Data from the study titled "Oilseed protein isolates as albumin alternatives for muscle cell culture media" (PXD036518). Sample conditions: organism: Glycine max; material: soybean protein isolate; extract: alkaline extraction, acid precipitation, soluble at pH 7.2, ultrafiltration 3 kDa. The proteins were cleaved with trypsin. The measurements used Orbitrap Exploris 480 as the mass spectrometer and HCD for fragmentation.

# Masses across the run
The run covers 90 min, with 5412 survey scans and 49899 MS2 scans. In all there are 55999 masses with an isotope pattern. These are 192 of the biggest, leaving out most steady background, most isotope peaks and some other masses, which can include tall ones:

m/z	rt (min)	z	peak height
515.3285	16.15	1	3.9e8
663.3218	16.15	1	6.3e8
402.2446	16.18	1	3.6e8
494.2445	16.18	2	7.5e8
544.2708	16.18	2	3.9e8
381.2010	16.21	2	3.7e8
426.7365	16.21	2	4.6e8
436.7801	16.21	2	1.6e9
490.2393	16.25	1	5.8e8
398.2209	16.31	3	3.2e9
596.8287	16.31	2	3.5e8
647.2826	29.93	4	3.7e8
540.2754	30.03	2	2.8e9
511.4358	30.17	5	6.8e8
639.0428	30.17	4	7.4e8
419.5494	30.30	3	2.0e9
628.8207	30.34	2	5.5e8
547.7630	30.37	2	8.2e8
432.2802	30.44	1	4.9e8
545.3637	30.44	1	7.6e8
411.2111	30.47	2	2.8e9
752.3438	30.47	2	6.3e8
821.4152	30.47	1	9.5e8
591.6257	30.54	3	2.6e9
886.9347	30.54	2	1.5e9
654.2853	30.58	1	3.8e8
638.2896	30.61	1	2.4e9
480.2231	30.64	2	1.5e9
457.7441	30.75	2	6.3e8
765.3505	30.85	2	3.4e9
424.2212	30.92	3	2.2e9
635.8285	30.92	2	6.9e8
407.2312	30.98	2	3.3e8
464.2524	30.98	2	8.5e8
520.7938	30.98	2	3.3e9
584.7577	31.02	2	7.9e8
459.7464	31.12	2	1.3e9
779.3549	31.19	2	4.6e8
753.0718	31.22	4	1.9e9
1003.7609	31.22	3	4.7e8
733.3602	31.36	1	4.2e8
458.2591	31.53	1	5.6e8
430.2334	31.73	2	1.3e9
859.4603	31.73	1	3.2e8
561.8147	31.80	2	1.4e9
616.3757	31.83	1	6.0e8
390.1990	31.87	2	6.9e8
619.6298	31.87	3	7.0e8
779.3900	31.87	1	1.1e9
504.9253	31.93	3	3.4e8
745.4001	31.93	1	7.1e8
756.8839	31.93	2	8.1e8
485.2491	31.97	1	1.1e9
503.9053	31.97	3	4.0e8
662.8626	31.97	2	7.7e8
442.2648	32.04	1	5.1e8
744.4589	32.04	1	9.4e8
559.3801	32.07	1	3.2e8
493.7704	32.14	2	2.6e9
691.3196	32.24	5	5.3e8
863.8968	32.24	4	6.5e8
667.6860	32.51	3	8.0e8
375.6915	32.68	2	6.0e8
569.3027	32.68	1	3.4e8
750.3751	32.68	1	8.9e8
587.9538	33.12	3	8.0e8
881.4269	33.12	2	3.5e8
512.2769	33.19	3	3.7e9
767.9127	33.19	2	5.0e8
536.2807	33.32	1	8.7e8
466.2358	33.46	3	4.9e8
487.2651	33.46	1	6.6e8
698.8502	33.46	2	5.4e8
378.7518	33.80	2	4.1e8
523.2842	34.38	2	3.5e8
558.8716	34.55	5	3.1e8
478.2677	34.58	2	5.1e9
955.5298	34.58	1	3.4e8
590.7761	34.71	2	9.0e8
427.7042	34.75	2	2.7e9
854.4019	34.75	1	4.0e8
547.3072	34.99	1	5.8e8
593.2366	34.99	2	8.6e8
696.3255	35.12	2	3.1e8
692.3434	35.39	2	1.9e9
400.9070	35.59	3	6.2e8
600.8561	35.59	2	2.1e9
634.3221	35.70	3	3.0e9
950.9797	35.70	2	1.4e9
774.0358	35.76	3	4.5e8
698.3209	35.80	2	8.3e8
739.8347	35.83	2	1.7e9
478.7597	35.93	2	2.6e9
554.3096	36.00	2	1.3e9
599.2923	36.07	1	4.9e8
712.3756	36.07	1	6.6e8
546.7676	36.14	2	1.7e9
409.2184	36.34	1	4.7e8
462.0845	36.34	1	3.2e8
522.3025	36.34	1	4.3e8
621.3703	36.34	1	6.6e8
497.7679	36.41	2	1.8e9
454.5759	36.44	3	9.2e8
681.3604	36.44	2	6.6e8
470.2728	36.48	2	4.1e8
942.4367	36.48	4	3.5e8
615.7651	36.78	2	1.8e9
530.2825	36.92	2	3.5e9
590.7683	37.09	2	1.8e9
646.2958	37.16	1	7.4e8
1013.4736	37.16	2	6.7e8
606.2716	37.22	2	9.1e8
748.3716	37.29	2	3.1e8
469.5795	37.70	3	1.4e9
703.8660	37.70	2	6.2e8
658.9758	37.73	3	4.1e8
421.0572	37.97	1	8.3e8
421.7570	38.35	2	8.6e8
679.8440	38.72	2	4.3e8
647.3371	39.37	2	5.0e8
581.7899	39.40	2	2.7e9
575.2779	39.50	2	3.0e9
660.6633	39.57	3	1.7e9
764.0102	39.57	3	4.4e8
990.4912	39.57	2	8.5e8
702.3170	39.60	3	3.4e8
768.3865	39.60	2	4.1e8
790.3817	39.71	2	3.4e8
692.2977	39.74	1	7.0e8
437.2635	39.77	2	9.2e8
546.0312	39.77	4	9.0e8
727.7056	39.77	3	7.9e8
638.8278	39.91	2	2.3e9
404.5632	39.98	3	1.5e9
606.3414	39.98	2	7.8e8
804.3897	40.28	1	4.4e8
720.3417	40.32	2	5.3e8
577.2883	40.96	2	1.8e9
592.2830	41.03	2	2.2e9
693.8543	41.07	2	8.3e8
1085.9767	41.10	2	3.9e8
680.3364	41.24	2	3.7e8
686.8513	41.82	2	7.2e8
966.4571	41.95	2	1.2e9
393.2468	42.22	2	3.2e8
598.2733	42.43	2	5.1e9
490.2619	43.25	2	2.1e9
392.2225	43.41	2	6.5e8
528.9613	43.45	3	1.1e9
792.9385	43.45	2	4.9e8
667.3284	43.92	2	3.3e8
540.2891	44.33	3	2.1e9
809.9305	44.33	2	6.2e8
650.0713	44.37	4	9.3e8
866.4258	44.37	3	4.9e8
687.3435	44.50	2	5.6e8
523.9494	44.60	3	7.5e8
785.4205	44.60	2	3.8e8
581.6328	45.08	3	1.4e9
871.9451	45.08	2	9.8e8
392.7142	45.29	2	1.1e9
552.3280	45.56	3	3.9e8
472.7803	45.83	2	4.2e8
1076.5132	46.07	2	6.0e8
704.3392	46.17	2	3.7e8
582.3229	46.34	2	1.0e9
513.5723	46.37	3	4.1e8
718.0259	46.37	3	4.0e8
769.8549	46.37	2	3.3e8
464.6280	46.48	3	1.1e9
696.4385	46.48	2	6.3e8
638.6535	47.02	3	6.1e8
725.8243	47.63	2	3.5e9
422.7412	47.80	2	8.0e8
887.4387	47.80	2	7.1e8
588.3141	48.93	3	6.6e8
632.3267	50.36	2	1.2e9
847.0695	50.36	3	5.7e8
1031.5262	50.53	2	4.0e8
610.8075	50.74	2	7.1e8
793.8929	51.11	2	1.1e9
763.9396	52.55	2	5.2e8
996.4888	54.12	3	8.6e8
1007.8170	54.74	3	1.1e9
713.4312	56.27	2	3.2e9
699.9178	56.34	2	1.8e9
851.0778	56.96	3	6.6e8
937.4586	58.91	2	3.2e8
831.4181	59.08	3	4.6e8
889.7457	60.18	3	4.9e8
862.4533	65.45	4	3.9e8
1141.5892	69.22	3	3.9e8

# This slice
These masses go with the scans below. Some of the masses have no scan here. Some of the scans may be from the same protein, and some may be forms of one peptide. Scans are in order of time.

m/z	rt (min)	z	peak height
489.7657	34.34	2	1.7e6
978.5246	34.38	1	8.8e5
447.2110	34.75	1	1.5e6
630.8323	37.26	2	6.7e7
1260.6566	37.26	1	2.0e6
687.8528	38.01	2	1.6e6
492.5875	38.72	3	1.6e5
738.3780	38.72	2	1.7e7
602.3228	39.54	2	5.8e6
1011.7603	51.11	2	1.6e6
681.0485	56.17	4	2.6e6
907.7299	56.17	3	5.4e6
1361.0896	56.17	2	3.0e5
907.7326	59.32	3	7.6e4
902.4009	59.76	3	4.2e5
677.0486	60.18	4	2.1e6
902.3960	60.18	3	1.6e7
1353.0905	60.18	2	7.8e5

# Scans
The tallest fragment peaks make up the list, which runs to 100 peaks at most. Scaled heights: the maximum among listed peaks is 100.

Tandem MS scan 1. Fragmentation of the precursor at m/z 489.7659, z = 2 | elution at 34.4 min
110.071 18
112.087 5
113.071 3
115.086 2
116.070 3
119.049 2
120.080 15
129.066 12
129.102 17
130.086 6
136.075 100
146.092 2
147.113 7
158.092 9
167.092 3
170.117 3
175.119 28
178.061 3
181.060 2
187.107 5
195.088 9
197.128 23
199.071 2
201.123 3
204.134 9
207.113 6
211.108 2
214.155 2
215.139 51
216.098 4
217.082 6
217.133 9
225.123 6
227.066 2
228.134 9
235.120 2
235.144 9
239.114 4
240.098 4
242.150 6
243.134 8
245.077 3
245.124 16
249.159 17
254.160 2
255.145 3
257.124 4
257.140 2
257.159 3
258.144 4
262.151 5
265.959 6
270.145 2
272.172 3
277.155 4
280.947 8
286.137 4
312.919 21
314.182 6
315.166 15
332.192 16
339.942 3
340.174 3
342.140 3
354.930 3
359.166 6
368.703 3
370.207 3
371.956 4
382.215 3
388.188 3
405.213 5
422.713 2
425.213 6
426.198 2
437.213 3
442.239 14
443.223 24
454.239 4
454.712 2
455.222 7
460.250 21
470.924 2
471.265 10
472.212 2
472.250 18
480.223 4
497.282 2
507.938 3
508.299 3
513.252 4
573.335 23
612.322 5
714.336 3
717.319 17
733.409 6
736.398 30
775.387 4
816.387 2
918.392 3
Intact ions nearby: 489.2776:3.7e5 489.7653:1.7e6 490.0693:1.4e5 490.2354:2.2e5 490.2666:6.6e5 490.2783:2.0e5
Assignment: EIYIQQGK
P(correct): 99%
Source protein: Glycinin G1 (GY1, P04776)
Marked peaks: 147.113 (y1) | 204.134 (y2) | 332.192 (y3) | 460.250 (y4) | 573.335 (y5) | 736.398 (y6) | 368.703 (y6++) | 243.134 (b2) | 129.102 (y1-H2O) | 130.086 (y1-NH3) | 187.107 (y2-NH3) | 314.182 (y3-H2O) | 315.166 (y3-NH3) | 442.239 (y4-H2O) | 443.223 (y4-NH3) | 225.123 (b2-H2O) | 388.188 (b3-H2O) | 215.139 (a2) | 370.207 (int(IQQ)) | 405.213 (int(YIQ)) | 136.075 (imm(Y))

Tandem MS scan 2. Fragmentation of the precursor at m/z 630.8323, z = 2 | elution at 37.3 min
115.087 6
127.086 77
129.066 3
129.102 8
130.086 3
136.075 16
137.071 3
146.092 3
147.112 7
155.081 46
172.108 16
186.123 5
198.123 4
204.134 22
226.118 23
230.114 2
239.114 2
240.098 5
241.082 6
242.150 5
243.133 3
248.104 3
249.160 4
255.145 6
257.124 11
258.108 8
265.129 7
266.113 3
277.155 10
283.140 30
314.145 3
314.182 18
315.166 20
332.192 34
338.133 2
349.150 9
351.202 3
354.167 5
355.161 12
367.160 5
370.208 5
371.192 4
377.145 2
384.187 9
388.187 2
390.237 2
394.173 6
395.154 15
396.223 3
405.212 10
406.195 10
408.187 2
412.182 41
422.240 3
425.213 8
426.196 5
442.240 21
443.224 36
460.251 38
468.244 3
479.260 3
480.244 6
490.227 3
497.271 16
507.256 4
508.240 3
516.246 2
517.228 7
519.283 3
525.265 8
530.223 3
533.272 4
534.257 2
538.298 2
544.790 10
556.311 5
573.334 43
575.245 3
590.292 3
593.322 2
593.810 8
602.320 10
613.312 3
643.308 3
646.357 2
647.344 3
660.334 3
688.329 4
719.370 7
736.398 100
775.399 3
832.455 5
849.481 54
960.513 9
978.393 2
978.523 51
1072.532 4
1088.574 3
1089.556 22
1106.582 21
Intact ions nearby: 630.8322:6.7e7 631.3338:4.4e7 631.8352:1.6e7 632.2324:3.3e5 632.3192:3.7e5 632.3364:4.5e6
Against scan 1, the neutral mass is about 282.13 Da heavier. The peaks in common include that scan's y1, y2, y3, y4, y5 and y6. Moved by the same mass: that scan's b2 to 525.265 (b5 here).
Assignment: GPQEIYIQQGK
P(correct): 99%
Source protein: Glycinin G1 (GY1, P04776)
Marked peaks: 147.112 (y1) | 204.134 (y2) | 332.192 (y3) | 460.251 (y4) | 573.334 (y5) | 736.398 (y6) | 849.481 (y7) | 978.523 (y8) | 1106.582 (y9) | 602.320 (y10++) | 155.081 (b2) | 283.140 (b3) | 412.182 (b4) | 525.265 (b5) | 688.329 (b6) | 129.102 (y1-H2O) | 130.086 (y1-NH3) | 186.123 (y2-H2O) | 314.182 (y3-H2O) | 315.166 (y3-NH3) | 442.240 (y4-H2O) | 443.224 (y4-NH3) | 556.311 (y5-NH3) | 719.370 (y6-NH3) | 832.455 (y7-NH3) | 960.513 (y8-H2O) | 1088.574 (y9-H2O) | 1089.556 (y9-NH3) | 544.790 (y9-H2O++) | 593.322 (y10-H2O++) | 593.810 (y10-NH3++) | 137.071 (b2-H2O) | 265.129 (b3-H2O) | 266.113 (b3-NH3) | 394.173 (b4-H2O) | 395.154 (b4-NH3) | 507.256 (b5-H2O) | 508.240 (b5-NH3) | 127.086 (a2) | 255.145 (a3) | 384.187 (a4) | 497.271 (a5) | 660.334 (a6) | 198.123 (int(PQ-CO)) | 226.118 (int(PQ)) | 230.114 (int(QE-CO)) | 240.098 (int(QE-H2O)) | 242.150 (int(IQ)) | 243.133 (int(EI)) | 249.160 (int(IY-CO)) | 257.124 (int(QQ)) | 258.108 (int(QE)) | 277.155 (int(IY)) | 314.145 (int(QQG)) | 355.161 (int(PQE)) | 370.208 (int(IQQ)) | 371.192 (int(QEI)) | 388.187 (int(EIY-H2O)) | 390.237 (int(IYI)) | 405.212 (int(YIQ)) | 406.195 (int(EIY)) | 468.244 (int(PQEI)) | 519.283 (int(EIYI)) | 533.272 (int(YIQQ)) | 534.257 (int(QEIY)) | 136.075 (imm(Y))

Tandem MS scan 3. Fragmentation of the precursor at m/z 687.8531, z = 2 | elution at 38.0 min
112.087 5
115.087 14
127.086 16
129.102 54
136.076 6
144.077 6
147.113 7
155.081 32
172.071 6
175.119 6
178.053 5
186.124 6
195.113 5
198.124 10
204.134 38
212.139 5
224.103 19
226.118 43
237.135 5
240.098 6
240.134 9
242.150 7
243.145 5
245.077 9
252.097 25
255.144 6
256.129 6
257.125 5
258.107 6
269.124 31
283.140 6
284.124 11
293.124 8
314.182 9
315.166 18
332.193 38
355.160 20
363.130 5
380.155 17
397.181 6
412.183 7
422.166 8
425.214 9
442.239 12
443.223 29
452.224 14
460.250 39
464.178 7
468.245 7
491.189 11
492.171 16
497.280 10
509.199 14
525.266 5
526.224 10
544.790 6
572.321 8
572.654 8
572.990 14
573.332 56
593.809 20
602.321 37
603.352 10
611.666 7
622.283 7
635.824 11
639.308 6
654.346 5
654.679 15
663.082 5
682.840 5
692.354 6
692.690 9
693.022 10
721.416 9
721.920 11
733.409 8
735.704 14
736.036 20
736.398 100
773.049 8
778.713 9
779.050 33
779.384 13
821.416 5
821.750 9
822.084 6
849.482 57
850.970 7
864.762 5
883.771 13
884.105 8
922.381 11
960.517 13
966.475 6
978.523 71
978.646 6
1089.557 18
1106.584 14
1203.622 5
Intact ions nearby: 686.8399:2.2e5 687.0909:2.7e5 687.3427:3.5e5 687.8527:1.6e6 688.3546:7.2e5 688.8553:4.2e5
Compared with scan 2, the neutral mass is about 114.04 Da heavier. Recurring here: that scan's y3, y4, y5, y6, y7, y8, y9 and y10++. Shifted by that mass: scan 2's b2 to 269.124 (b3 here), b3 to 397.181 (b4 here), b4 to 526.224 (b5 here), b5 to 639.308 (b6 here).
Assignment: NGPQEIYIQQGK
P(correct): 99%
Source protein: Glycinin G1 (GY1, P04776)
Marked peaks: 147.113 (y1) | 204.134 (y2) | 332.193 (y3) | 460.250 (y4) | 573.332 (y5) | 736.398 (y6) | 849.482 (y7) | 978.523 (y8) | 1106.584 (y9) | 602.321 (y10++) | 172.071 (b2) | 269.124 (b3) | 397.181 (b4) | 526.224 (b5) | 639.308 (b6) | 129.102 (y1-H2O) | 186.124 (y2-H2O) | 314.182 (y3-H2O) | 315.166 (y3-NH3) | 442.239 (y4-H2O) | 443.223 (y4-NH3) | 960.517 (y8-H2O) | 1089.557 (y9-NH3) | 544.790 (y9-H2O++) | 593.809 (y10-NH3++) | 252.097 (b3-NH3) | 380.155 (b4-NH3) | 509.199 (b5-NH3) | 622.283 (b6-NH3) | 144.077 (a2) | 127.086 (int(GP-CO)) | 155.081 (int(GP)) | 198.124 (int(PQ-CO)) | 226.118 (int(PQ)) | 240.098 (int(QE-H2O)) | 242.150 (int(IQ)) | 257.125 (int(QQ)) | 258.107 (int(QE)) | 283.140 (int(GPQ)) | 355.160 (int(PQE)) | 412.183 (int(GPQE)) | 468.245 (int(PQEI)) | 136.076 (imm(Y))

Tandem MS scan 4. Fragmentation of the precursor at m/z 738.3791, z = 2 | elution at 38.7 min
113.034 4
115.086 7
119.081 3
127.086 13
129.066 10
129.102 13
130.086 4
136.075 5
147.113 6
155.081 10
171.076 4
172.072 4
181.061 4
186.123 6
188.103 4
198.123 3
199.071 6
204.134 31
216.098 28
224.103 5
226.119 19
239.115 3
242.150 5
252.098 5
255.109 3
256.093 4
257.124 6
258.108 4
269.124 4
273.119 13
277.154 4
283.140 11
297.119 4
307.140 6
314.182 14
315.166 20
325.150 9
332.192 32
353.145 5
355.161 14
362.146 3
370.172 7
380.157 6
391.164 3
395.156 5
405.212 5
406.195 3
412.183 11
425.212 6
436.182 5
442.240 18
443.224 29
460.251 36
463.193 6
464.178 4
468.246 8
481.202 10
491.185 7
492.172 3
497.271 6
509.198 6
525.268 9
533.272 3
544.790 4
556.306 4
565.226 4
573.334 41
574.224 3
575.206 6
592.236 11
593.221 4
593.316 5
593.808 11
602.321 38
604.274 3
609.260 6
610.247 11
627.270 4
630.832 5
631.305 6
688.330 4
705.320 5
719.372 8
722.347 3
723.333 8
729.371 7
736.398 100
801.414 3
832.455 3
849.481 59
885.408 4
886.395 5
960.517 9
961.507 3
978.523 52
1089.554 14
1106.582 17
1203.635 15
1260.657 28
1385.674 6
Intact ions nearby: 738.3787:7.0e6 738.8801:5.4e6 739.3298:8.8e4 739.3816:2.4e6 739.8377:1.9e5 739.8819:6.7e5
Relative to scan 3, this peptide measures about 101.05 Da heavier. The peaks in common include scan 3's y3, y4, y5, y6, y7, y8, y9 and y10++. Moved by the same mass: that scan's b2 to 273.119 (b3 here), b3 to 370.172 (b4 here), b5 to 627.270 (b6 here).
Assignment: TNGPQEIYIQQGK
P(correct): 99%
Source protein: Glycinin G1 (GY1, P04776)
Marked peaks: 147.113 (y1) | 204.134 (y2) | 332.192 (y3) | 460.251 (y4) | 573.334 (y5) | 736.398 (y6) | 849.481 (y7) | 978.523 (y8) | 1106.582 (y9) | 1203.635 (y10) | 602.321 (y10++) | 1260.657 (y11) | 630.832 (y11++) | 216.098 (b2) | 273.119 (b3) | 370.172 (b4) | 627.270 (b6) | 129.102 (y1-H2O) | 130.086 (y1-NH3) | 186.123 (y2-H2O) | 314.182 (y3-H2O) | 315.166 (y3-NH3) | 442.240 (y4-H2O) | 443.224 (y4-NH3) | 556.306 (y5-NH3) | 719.372 (y6-NH3) | 832.455 (y7-NH3) | 960.517 (y8-H2O) | 1089.554 (y9-NH3) | 544.790 (y9-H2O++) | 593.316 (y10-H2O++) | 593.808 (y10-NH3++) | 199.071 (b2-NH3) | 255.109 (b3-H2O) | 256.093 (b3-NH3) | 353.145 (b4-NH3) | 481.202 (b5-NH3) | 609.260 (b6-H2O) | 610.247 (b6-NH3) | 722.347 (b7-H2O) | 723.333 (b7-NH3) | 885.408 (b8-H2O) | 886.395 (b8-NH3) | 188.103 (a2) | 729.371 (parent-H2O++) | 127.086 (int(GP-CO)) | 155.081 (int(GP)) | 172.072 (int(NG)) | 198.123 (int(PQ-CO)) | 226.119 (int(PQ)) | 242.150 (int(IQ)) | 257.124 (int(QQ)) | 258.108 (int(QE)) | 269.124 (int(NGP)) | 277.154 (int(IY)) | 283.140 (int(GPQ)) | 355.161 (int(PQE)) | 405.212 (int(YIQ)) | 406.195 (int(EIY)) | 412.183 (int(GPQE)) | 468.246 (int(PQEI)) | 533.272 (int(YIQQ)) | 631.305 (int(PQEIY)) | 136.075 (imm(Y))

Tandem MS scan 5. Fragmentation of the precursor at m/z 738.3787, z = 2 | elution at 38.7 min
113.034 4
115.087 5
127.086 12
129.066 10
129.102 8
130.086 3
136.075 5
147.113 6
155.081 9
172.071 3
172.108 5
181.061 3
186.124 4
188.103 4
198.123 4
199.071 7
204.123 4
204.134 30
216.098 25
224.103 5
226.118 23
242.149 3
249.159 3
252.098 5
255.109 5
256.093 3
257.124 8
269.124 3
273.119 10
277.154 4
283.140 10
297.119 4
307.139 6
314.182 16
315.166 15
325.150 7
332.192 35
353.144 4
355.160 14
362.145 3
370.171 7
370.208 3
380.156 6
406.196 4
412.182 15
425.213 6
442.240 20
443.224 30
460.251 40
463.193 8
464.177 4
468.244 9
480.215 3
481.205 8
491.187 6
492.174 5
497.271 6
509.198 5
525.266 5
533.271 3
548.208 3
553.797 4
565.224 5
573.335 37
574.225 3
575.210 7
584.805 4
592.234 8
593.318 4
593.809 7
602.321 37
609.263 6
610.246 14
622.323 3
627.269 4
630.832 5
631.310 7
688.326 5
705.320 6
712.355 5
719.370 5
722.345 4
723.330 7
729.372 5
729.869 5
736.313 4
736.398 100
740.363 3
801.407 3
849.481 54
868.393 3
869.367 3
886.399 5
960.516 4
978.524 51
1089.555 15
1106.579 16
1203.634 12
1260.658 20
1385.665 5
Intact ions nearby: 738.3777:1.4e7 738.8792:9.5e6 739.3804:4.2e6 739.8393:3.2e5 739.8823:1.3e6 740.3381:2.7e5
Same precursor as scan 4 and at about the same time. Recurring here: scan 4's y6, y7, y8, y9, y10, y10++, y11 and y11++.
Assignment: TNGPQEIYIQQGK
P(correct): 99%
Source protein: Glycinin G1 (GY1, P04776)
Marked peaks: 147.113 (y1) | 204.134 (y2) | 332.192 (y3) | 460.251 (y4) | 573.335 (y5) | 736.398 (y6) | 849.481 (y7) | 978.524 (y8) | 1106.579 (y9) | 553.797 (y9++) | 1203.634 (y10) | 602.321 (y10++) | 1260.658 (y11) | 630.832 (y11++) | 216.098 (b2) | 273.119 (b3) | 370.171 (b4) | 627.269 (b6) | 740.363 (b7) | 129.102 (y1-H2O) | 130.086 (y1-NH3) | 186.124 (y2-H2O) | 314.182 (y3-H2O) | 315.166 (y3-NH3) | 442.240 (y4-H2O) | 443.224 (y4-NH3) | 719.370 (y6-NH3) | 960.516 (y8-H2O) | 1089.555 (y9-NH3) | 593.318 (y10-H2O++) | 593.809 (y10-NH3++) | 622.323 (y11-NH3++) | 199.071 (b2-NH3) | 255.109 (b3-H2O) | 256.093 (b3-NH3) | 353.144 (b4-NH3) | 480.215 (b5-H2O) | 481.205 (b5-NH3) | 609.263 (b6-H2O) | 610.246 (b6-NH3) | 722.345 (b7-H2O) | 723.330 (b7-NH3) | 886.399 (b8-NH3) | 188.103 (a2) | 729.372 (parent-H2O++) | 729.869 (parent-NH3++) | 127.086 (int(GP-CO)) | 155.081 (int(GP)) | 172.071 (int(NG)) | 198.123 (int(PQ-CO)) | 226.118 (int(PQ)) | 242.149 (int(IQ)) | 249.159 (int(IY-CO)) | 257.124 (int(QQ)) | 269.124 (int(NGP)) | 277.154 (int(IY)) | 283.140 (int(GPQ)) | 355.160 (int(PQE)) | 370.208 (int(IQQ)) | 406.196 (int(EIY)) | 412.182 (int(GPQE)) | 468.244 (int(PQEI)) | 533.271 (int(YIQQ)) | 631.310 (int(PQEIY)) | 136.075 (imm(Y))

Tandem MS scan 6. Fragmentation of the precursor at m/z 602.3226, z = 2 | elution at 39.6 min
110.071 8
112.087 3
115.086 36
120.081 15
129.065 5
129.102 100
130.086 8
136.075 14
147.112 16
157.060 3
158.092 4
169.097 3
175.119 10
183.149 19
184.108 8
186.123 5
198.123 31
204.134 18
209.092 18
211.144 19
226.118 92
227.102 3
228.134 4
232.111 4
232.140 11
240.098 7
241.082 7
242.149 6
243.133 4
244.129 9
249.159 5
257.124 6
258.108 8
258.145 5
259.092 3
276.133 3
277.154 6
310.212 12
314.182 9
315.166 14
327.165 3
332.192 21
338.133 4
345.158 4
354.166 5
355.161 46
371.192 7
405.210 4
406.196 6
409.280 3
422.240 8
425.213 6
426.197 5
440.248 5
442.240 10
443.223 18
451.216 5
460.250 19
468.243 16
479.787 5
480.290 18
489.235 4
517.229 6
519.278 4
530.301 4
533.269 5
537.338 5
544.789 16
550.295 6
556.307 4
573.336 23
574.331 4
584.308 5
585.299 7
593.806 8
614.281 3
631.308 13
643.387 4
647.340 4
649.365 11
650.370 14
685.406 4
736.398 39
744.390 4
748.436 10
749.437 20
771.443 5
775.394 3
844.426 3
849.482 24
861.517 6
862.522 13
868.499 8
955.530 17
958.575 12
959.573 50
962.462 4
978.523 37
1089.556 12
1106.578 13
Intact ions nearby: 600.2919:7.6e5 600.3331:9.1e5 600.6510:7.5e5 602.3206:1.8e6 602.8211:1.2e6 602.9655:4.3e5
Relative to scan 2, this peptide measures about 57.02 Da lighter. Recurring here: that scan's y2, y3, y4, y5, y6, y7, y8 and y9. Shifted by that mass: that scan's b3 to 226.118 (b2 here), b4 to 355.161 (b3 here), b5 to 468.243 (b4 here), b6 to 631.308 (b5 here).
Assignment: PQEIYIQQGK
P(correct): 99%
Source protein: Glycinin G1 (GY1, P04776)
Marked peaks: 147.112 (y1) | 204.134 (y2) | 332.192 (y3) | 460.250 (y4) | 573.336 (y5) | 736.398 (y6) | 849.482 (y7) | 978.523 (y8) | 1106.578 (y9) | 226.118 (b2) | 355.161 (b3) | 468.243 (b4) | 631.308 (b5) | 744.390 (b6) | 129.102 (y1-H2O) | 130.086 (y1-NH3) | 186.123 (y2-H2O) | 314.182 (y3-H2O) | 315.166 (y3-NH3) | 442.240 (y4-H2O) | 443.223 (y4-NH3) | 556.307 (y5-NH3) | 1089.556 (y9-NH3) | 544.789 (y9-H2O++) | 209.092 (b2-NH3) | 338.133 (b3-NH3) | 451.216 (b4-NH3) | 614.281 (b5-NH3) | 198.123 (a2) | 327.165 (a3) | 440.248 (a4) | 593.806 (parent-NH3++) | 240.098 (int(QE-H2O)) | 242.149 (int(IQ)) | 243.133 (int(EI)) | 249.159 (int(IY-CO)) | 257.124 (int(QQ)) | 258.108 (int(QE)) | 277.154 (int(IY)) | 371.192 (int(QEI)) | 405.210 (int(YIQ)) | 406.196 (int(EIY)) | 519.278 (int(EIYI)) | 533.269 (int(YIQQ)) | 136.075 (imm(Y))

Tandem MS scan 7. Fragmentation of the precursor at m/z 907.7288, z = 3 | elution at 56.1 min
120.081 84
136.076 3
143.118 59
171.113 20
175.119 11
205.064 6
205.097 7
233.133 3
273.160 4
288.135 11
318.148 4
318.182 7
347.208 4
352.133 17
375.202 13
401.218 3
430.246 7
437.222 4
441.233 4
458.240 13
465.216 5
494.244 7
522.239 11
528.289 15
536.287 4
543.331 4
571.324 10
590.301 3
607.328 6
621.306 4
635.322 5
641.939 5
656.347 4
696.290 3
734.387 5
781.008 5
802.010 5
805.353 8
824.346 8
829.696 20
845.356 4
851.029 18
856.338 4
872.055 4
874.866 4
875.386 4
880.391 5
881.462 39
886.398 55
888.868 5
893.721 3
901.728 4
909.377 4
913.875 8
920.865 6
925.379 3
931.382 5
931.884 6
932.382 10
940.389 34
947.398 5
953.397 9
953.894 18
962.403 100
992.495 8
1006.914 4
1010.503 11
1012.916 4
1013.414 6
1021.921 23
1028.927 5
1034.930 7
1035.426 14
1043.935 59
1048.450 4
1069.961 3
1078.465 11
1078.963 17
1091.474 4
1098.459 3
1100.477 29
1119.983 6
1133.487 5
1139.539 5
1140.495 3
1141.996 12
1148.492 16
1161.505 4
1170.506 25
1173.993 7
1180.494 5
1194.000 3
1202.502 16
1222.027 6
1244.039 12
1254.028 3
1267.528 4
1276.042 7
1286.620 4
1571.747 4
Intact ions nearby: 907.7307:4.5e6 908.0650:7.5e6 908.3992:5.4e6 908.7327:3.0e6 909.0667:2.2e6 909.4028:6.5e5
Assignment: unknown

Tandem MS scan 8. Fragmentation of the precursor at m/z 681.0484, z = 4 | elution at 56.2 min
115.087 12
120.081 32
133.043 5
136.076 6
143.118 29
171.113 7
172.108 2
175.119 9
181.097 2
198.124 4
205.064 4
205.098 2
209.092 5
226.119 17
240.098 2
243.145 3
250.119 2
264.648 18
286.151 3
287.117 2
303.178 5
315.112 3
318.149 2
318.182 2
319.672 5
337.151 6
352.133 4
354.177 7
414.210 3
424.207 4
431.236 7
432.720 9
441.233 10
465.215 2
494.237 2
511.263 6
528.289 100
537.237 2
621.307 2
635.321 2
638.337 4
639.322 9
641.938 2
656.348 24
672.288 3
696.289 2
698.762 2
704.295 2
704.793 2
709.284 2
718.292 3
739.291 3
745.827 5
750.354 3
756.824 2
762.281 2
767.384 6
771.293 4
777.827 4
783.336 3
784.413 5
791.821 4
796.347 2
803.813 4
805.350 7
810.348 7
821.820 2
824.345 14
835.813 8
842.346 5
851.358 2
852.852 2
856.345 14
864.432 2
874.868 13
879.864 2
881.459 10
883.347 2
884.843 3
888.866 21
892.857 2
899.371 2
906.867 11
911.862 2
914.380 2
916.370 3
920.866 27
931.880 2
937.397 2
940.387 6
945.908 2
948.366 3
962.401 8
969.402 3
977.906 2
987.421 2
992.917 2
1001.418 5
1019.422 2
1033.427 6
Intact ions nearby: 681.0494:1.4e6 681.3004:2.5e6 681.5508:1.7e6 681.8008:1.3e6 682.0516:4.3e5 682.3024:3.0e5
Assignment: GIFGM[+15.9949]IYPGC[+57.0215]PSTFEEPQQPQQR with a calcium ion in place of two protons (+37.947 Da) (unlocalised)
P(correct): 90%
Source protein: Glycinin G1 (GY1, P04776)
Marked peaks: 175.119 (y1) | 303.178 (y2) | 431.236 (y3) | 528.289 (y4) | 264.648 (y4++) | 656.348 (y5) | 784.413 (y6) | 881.459 (y7) | 441.233 (y7++) | 756.824 (y12++) | 805.350 (y13++) | 962.401 (y16++) | 171.113 (b2) | 318.182 (b3) | 635.321 (b6) | 286.151 (y2-NH3) | 414.210 (y3-NH3) | 511.263 (y4-NH3) | 639.322 (y5-NH3) | 767.384 (y6-NH3) | 864.432 (y7-NH3) | 432.720 (y7-NH3++) | 704.793 (y11-NH3++) | 796.347 (y13-H2O++) | 143.118 (a2) | 198.124 (int(PQ-CO)) | 205.064 (int(GM[+15.9949])) | 205.098 (int(FG)) | 226.119 (int(PQ)) | 315.112 (int(PGC[+57.0215])) | 318.149 (int(GM[+15.9949]I)) | 352.133 (int(FGM[+15.9949])) | 354.177 (int(PQQ)) | 465.215 (int(IFGM[+15.9949])) | 120.081 (imm(F)) | 133.043 (imm(C(cam))) | 136.076 (imm(Y))

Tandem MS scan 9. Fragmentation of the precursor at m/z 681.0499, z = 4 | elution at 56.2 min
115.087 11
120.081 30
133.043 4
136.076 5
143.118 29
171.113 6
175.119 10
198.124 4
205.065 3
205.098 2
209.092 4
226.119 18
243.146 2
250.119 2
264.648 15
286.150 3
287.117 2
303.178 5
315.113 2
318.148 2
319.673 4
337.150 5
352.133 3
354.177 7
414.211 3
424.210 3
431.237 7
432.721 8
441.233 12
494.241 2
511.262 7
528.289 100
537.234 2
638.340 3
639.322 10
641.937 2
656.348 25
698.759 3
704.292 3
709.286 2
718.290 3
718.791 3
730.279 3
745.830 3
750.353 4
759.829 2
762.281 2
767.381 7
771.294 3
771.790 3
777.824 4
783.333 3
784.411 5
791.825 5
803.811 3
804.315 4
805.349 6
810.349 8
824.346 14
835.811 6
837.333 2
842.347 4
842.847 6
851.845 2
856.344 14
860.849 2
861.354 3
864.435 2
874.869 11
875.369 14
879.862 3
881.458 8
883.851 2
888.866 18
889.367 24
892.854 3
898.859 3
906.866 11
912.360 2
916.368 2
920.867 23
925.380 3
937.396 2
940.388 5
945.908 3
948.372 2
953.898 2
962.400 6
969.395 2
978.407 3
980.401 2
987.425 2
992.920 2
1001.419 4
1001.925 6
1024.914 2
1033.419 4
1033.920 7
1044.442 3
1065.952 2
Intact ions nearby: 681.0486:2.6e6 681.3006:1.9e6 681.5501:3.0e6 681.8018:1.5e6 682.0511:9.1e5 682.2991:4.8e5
Assignment: GIFGM[+15.9949]IYPGC[+57.0215]PSTFEEPQQPQQR and a potassium ion in place of a proton (+37.956 Da), position not fixed by the fragments
P(correct): 30%
Alternative assignments: GIFGMIYP[+15.9949]GC[+57.0215]PSTFEEPQQPQQR and a potassium ion in place of a proton (+37.956 Da), position not fixed by the fragments (confidence 5%)
These differ only in where the modification sits.
Source protein: Glycinin G1 (GY1, P04776), if the peptide is right
Marked peaks (first sequence): 175.119 (y1) | 303.178 (y2) | 431.237 (y3) | 528.289 (y4) | 264.648 (y4++) | 656.348 (y5) | 784.411 (y6) | 881.458 (y7) | 441.233 (y7++) | 805.349 (y13++) | 962.400 (y16++) | 171.113 (b2) | 286.150 (y2-NH3) | 414.211 (y3-NH3) | 511.262 (y4-NH3) | 639.322 (y5-NH3) | 767.381 (y6-NH3) | 864.435 (y7-NH3) | 432.721 (y7-NH3++) | 953.898 (y16-NH3++) | 143.118 (a2) | 198.124 (int(PQ-CO)) | 205.065 (int(GM[+15.9949])) | 205.098 (int(FG)) | 226.119 (int(PQ)) | 315.113 (int(PGC[+57.0215])) | 318.148 (int(GM[+15.9949]I)) | 352.133 (int(FGM[+15.9949])) | 354.177 (int(PQQ)) | 120.081 (imm(F)) | 133.043 (imm(C(cam))) | 136.076 (imm(Y))

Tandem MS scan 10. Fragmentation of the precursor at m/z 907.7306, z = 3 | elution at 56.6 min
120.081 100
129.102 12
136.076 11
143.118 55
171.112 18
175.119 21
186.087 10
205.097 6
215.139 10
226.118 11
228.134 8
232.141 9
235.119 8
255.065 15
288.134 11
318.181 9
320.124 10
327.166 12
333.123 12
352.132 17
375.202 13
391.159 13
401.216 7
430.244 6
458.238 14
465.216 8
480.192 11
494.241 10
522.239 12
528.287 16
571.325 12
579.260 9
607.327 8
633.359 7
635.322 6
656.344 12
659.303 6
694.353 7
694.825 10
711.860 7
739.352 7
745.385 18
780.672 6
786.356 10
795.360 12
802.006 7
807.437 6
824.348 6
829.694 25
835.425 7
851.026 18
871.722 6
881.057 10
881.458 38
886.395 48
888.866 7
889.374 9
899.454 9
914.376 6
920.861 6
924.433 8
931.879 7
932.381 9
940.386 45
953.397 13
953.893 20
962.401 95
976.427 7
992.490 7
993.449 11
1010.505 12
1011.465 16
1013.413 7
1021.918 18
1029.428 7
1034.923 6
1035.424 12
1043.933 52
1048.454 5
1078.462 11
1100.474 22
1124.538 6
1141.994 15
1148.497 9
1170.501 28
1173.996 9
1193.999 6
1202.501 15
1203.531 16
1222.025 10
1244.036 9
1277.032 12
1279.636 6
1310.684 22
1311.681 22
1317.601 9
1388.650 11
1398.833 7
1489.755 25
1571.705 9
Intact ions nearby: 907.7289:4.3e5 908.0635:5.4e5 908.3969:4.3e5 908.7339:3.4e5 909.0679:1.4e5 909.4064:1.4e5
Same neutral mass as scan 8, in a different charge state and at about the same time. A modification may sit on another residue here, which would move the fragments between the two sites. Recurring here: scan 8's b2, b3, b6, y1, y4, y5, y7 and y16++.
Assignment: GIFGM[+15.9949]IYPGC[+57.0215]PSTFEEPQQPQQR, carrying a potassium ion in place of a proton (+37.956 Da) at an undetermined site
P(correct): 90%
Source protein: Glycinin G1 (GY1, P04776)
Marked peaks: 175.119 (y1) | 528.287 (y4) | 656.344 (y5) | 881.458 (y7) | 1010.505 (y8) | 962.401 (y16++) | 1043.933 (y17++) | 1100.474 (y18++) | 1173.996 (y19++) | 1202.501 (y20++) | 802.006 (y20+++) | 851.026 (y21+++) | 171.112 (b2) | 318.181 (b3) | 375.202 (b4) | 522.239 (b5) | 635.322 (b6) | 992.490 (y8-H2O) | 953.397 (y16-H2O++) | 953.893 (y16-NH3++) | 1034.923 (y17-H2O++) | 1035.424 (y17-NH3++) | 1141.994 (y19-CH4SO++) | 1170.501 (y20-CH4SO++) | 1193.999 (y20-NH3++) | 458.238 (b5-CH4SO) | 571.325 (b6-CH4SO) | 143.118 (a2) | 494.241 (a5) | 607.327 (a6) | 886.395 (parent-CH4SO+++) | 352.132 (int(FGM[+15.9949])) | 465.216 (int(IFGM[+15.9949])) | 120.081 (imm(F)) | 136.076 (imm(Y))

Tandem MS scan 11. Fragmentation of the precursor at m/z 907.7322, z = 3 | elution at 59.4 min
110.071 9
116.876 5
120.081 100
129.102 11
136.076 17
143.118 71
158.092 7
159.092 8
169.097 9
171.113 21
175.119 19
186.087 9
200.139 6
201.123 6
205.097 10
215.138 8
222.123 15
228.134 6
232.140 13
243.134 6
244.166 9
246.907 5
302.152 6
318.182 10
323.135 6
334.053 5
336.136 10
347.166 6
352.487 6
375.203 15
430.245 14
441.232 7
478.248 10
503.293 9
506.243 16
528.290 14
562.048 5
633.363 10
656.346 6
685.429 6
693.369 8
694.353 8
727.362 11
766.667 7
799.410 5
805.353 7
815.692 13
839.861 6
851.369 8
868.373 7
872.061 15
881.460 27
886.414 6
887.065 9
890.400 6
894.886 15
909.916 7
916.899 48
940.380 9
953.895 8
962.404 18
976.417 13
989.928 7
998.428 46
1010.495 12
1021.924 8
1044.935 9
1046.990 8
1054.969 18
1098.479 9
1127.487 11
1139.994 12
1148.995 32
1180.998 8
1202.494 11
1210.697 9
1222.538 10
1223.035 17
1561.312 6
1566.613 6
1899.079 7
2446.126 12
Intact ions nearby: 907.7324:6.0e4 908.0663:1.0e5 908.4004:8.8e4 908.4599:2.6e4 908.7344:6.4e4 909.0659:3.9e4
Assignment: GIFGMIYP[+15.9949]GC[+57.0215]PSTFEEPQQPQQR, carrying a potassium ion in place of a proton (+37.956 Da) at an undetermined site
P(correct): 30%
Alternative assignments: GIFGM[+15.9949]IYPGC[+57.0215]PSTFEEPQQPQQR with a potassium ion in place of a proton (+37.956 Da); the site is not settled (confidence 10%)
These differ only in where the modification sits.
Source protein: Glycinin G1 (GY1, P04776), if the peptide is right
Marked peaks (first sequence): 175.119 (y1) | 528.290 (y4) | 656.346 (y5) | 881.460 (y7) | 441.232 (y7++) | 1010.495 (y8) | 805.353 (y13++) | 171.113 (b2) | 318.182 (b3) | 375.203 (b4) | 506.243 (b5) | 158.092 (y1-NH3) | 143.118 (a2) | 478.248 (a5) | 302.152 (int(GMI)) | 336.136 (int(FGM)) | 120.081 (imm(F)) | 136.076 (imm(Y))

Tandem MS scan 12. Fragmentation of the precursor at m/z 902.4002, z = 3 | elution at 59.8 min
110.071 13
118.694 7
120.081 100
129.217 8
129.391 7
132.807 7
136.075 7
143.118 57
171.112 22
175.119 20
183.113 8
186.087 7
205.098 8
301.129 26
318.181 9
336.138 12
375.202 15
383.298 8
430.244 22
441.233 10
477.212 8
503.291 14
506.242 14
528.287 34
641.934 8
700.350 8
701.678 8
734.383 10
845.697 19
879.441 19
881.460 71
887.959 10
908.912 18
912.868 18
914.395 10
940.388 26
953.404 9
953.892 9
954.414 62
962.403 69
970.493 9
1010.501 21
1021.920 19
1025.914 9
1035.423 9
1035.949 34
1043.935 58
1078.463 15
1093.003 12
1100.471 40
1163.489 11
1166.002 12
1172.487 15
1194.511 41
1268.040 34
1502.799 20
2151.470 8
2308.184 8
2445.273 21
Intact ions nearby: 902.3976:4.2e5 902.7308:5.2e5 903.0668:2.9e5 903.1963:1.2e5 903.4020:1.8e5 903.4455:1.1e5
Against scan 10, this peptide measures about 15.99 Da lighter. Recurring here: that scan's b4, y1, y4, y7, y8, y16++, y17++ and y18++. Shifted by that mass, divided by the ion's charge: that scan's b5 to 506.242, y19++ to 1166.002, y20++ to 1194.511, y21+++ to 845.697.
Assignment: GIFGMIYPGC[+57.0215]PSTFEEPQQPQQR and a potassium ion in place of a proton (+37.956 Da), position not fixed by the fragments
P(correct): 90%
Source protein: Glycinin G1 (GY1, P04776)
Marked peaks: 175.119 (y1) | 528.287 (y4) | 881.460 (y7) | 441.233 (y7++) | 1010.501 (y8) | 962.403 (y16++) | 1043.935 (y17++) | 1100.471 (y18++) | 1166.002 (y19++) | 1194.511 (y20++) | 1268.040 (y21++) | 845.697 (y21+++) | 171.112 (b2) | 318.181 (b3) | 375.202 (b4) | 506.242 (b5) | 879.441 (b8) | 953.404 (y16-H2O++) | 953.892 (y16-NH3++) | 1035.423 (y17-NH3++) | 143.118 (a2) | 205.098 (int(FG)) | 336.138 (int(FGM)) | 120.081 (imm(F)) | 136.075 (imm(Y))

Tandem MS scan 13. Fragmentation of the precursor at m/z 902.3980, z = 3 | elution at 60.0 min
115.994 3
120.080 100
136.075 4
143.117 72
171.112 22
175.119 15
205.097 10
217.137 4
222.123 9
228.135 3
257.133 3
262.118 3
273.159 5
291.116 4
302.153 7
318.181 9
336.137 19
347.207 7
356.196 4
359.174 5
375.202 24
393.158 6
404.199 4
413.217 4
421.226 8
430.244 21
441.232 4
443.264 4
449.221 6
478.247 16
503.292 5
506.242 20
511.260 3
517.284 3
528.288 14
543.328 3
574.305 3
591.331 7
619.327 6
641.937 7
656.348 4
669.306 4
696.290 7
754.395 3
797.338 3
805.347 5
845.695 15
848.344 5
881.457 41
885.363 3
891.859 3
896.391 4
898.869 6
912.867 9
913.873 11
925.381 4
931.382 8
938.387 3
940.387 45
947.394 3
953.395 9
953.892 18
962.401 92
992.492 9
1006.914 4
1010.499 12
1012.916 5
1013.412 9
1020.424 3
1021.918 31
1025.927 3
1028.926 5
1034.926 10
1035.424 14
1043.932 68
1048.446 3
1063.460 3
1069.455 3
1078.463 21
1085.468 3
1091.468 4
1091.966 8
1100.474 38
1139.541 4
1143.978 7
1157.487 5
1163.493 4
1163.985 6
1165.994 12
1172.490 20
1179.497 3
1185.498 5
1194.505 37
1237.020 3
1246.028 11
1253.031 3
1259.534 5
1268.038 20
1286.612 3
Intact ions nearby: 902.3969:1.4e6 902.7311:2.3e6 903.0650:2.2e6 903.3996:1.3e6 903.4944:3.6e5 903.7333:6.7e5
Assignment: unidentified

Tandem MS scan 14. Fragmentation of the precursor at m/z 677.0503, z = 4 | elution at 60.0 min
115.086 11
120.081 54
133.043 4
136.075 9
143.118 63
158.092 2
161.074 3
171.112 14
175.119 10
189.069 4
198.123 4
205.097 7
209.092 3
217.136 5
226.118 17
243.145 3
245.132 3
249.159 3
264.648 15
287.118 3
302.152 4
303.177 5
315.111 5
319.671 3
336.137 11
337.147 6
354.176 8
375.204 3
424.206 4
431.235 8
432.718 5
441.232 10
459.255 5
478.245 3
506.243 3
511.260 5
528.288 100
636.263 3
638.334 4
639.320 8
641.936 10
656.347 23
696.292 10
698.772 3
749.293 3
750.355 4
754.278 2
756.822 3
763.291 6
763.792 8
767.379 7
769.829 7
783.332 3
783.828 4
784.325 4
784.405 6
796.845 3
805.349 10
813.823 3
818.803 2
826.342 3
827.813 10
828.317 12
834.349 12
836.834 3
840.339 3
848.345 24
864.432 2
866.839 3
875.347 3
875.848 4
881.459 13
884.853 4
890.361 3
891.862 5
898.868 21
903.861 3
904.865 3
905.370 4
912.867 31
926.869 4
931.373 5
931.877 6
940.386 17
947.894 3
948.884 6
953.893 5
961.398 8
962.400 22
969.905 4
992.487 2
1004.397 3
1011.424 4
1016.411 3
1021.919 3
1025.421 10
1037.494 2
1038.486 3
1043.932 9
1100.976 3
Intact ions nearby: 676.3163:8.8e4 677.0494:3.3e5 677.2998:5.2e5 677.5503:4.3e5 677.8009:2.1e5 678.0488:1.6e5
Relative to scan 8, this peptide measures about 15.99 Da lighter. Shared peaks include scan 8's y4++, y5, y6, y7, y7++, y12++, y13++ and y16++.
Assignment: GIFGMIYPGC[+57.0215]PSTFEEPQQPQQR, carrying a calcium ion in place of two protons (+37.947 Da) at an undetermined site
P(correct): 90%
Source protein: Glycinin G1 (GY1, P04776)
Marked peaks: 175.119 (y1) | 303.177 (y2) | 431.235 (y3) | 528.288 (y4) | 264.648 (y4++) | 656.347 (y5) | 784.405 (y6) | 881.459 (y7) | 441.232 (y7++) | 756.822 (y12++) | 805.349 (y13++) | 962.400 (y16++) | 1043.932 (y17++) | 171.112 (b2) | 375.204 (b4) | 506.243 (b5) | 158.092 (y1-NH3) | 511.260 (y4-NH3) | 639.320 (y5-NH3) | 767.379 (y6-NH3) | 864.432 (y7-NH3) | 432.718 (y7-NH3++) | 904.865 (y15-H2O++) | 953.893 (y16-NH3++) | 143.118 (a2) | 478.245 (a5) | 161.074 (int(GM-CO)) | 189.069 (int(GM)) | 198.123 (int(PQ-CO)) | 205.097 (int(FG)) | 217.136 (int(MI-CO)) | 226.118 (int(PQ)) | 245.132 (int(MI)) | 302.152 (int(GMI)) | 315.111 (int(PGC[+57.0215])) | 336.137 (int(FGM)) | 354.176 (int(PQQ)) | 120.081 (imm(F)) | 133.043 (imm(C(cam))) | 136.075 (imm(Y)) | 905.370 (y15-H2O++ iso1)

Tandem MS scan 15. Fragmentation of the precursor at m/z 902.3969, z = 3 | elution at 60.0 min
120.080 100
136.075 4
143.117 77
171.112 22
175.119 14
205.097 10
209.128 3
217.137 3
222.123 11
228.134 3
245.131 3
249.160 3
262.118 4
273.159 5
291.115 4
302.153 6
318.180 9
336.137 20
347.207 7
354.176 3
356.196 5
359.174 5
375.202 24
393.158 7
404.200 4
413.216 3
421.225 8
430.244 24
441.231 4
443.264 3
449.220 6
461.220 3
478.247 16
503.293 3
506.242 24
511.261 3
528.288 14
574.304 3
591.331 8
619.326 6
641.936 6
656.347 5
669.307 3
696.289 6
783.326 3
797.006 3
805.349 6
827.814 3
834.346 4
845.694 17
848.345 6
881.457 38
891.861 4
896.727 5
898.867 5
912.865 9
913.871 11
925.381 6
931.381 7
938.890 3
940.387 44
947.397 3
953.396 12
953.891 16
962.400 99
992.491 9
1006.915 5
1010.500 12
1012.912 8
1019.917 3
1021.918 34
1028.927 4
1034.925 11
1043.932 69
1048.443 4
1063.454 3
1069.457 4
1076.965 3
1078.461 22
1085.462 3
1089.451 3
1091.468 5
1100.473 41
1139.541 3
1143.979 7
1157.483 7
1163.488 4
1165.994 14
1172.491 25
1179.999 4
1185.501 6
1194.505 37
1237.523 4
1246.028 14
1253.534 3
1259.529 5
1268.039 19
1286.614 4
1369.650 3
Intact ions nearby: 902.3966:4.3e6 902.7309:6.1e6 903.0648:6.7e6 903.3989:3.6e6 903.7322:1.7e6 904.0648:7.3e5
Assignment: no confident match

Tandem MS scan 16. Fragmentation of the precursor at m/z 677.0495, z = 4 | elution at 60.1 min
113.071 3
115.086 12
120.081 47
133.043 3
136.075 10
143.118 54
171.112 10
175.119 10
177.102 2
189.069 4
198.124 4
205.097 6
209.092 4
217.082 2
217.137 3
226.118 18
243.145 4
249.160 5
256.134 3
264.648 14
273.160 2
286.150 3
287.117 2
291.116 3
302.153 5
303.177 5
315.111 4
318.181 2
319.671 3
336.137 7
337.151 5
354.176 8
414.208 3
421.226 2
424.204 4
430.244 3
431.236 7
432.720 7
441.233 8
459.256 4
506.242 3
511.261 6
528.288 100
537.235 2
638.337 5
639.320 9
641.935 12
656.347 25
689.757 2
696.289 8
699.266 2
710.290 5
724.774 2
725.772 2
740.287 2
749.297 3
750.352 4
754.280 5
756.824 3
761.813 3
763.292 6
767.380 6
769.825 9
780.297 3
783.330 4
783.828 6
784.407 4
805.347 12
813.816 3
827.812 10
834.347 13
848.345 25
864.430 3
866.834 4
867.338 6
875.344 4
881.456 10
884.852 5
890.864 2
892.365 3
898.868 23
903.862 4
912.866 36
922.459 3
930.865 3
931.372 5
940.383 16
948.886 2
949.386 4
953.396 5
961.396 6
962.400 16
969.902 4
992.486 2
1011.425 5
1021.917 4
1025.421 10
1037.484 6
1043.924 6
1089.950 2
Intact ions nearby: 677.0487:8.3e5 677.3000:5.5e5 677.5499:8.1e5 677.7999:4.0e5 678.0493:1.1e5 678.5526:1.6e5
The same precursor as scan 14 and at about the same time. The peaks in common include scan 14's y5, y6, y7, y7++, y12++, y13++, y16++ and y17++.
Assignment: GIFGMIYPGC[+57.0215]PSTFEEPQQPQQR and a calcium ion in place of two protons (+37.947 Da), position not fixed by the fragments
P(correct): 90%
Source protein: Glycinin G1 (GY1, P04776)
Marked peaks: 175.119 (y1) | 303.177 (y2) | 431.236 (y3) | 528.288 (y4) | 264.648 (y4++) | 656.347 (y5) | 784.407 (y6) | 881.456 (y7) | 441.233 (y7++) | 756.824 (y12++) | 805.347 (y13++) | 962.400 (y16++) | 1043.924 (y17++) | 171.112 (b2) | 318.181 (b3) | 506.242 (b5) | 286.150 (y2-NH3) | 414.208 (y3-NH3) | 511.261 (y4-NH3) | 256.134 (y4-NH3++) | 639.320 (y5-NH3) | 767.380 (y6-NH3) | 864.430 (y7-NH3) | 432.720 (y7-NH3++) | 953.396 (y16-H2O++) | 143.118 (a2) | 177.102 (int(FG-CO)) | 189.069 (int(GM)) | 198.124 (int(PQ-CO)) | 205.097 (int(FG)) | 226.118 (int(PQ)) | 302.153 (int(GMI)) | 315.111 (int(PGC[+57.0215])) | 336.137 (int(FGM)) | 354.176 (int(PQQ)) | 120.081 (imm(F)) | 133.043 (imm(C(cam))) | 136.075 (imm(Y))

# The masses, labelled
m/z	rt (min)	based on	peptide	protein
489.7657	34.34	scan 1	EIYIQQGK	GY1
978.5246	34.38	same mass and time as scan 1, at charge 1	EIYIQQGK	GY1
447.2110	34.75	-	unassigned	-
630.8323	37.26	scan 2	GPQEIYIQQGK	GY1
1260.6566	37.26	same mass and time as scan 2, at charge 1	GPQEIYIQQGK	GY1
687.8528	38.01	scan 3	NGPQEIYIQQGK	GY1
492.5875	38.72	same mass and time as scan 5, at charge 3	TNGPQEIYIQQGK	GY1
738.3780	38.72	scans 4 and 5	TNGPQEIYIQQGK	GY1
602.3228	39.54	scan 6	PQEIYIQQGK	GY1
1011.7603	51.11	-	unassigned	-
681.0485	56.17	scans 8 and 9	GIFGM[+15.9949]IYPGC[+57.0215]PSTFEEPQQPQQR plus a calcium ion in place of two protons (+37.947 Da), site not determined	GY1
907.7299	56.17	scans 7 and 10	GIFGM[+15.9949]IYPGC[+57.0215]PSTFEEPQQPQQR, carrying a potassium ion in place of a proton (+37.956 Da) at an undetermined site	GY1
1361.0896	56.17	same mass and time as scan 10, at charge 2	GIFGM[+15.9949]IYPGC[+57.0215]PSTFEEPQQPQQR with a potassium ion in place of a proton (+37.956 Da) (unlocalised)	GY1
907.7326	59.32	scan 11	GIFGMIYP[+15.9949]GC[+57.0215]PSTFEEPQQPQQR with a potassium ion in place of a proton (+37.956 Da); the site is not settled (only a guess)	GY1, if the peptide is right
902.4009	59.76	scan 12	GIFGMIYPGC[+57.0215]PSTFEEPQQPQQR plus a potassium ion in place of a proton (+37.956 Da), site not determined	GY1
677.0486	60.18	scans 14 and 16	GIFGMIYPGC[+57.0215]PSTFEEPQQPQQR plus a calcium ion in place of two protons (+37.947 Da), site not determined	GY1
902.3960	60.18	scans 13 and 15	unassigned	-
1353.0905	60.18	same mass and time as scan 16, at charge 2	GIFGMIYPGC[+57.0215]PSTFEEPQQPQQR with a calcium ion in place of two protons (+37.947 Da); the site is not settled	GY1

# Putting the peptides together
- Scans 1, 2, 3, 4, 5, 6, 8, 10, 12, 14 and 16: 6 peptides of Glycinin G1 (GY1, P04776). These scans cover residues 85-120 of its 495 residues. Scans 9 and 11 may belong here too.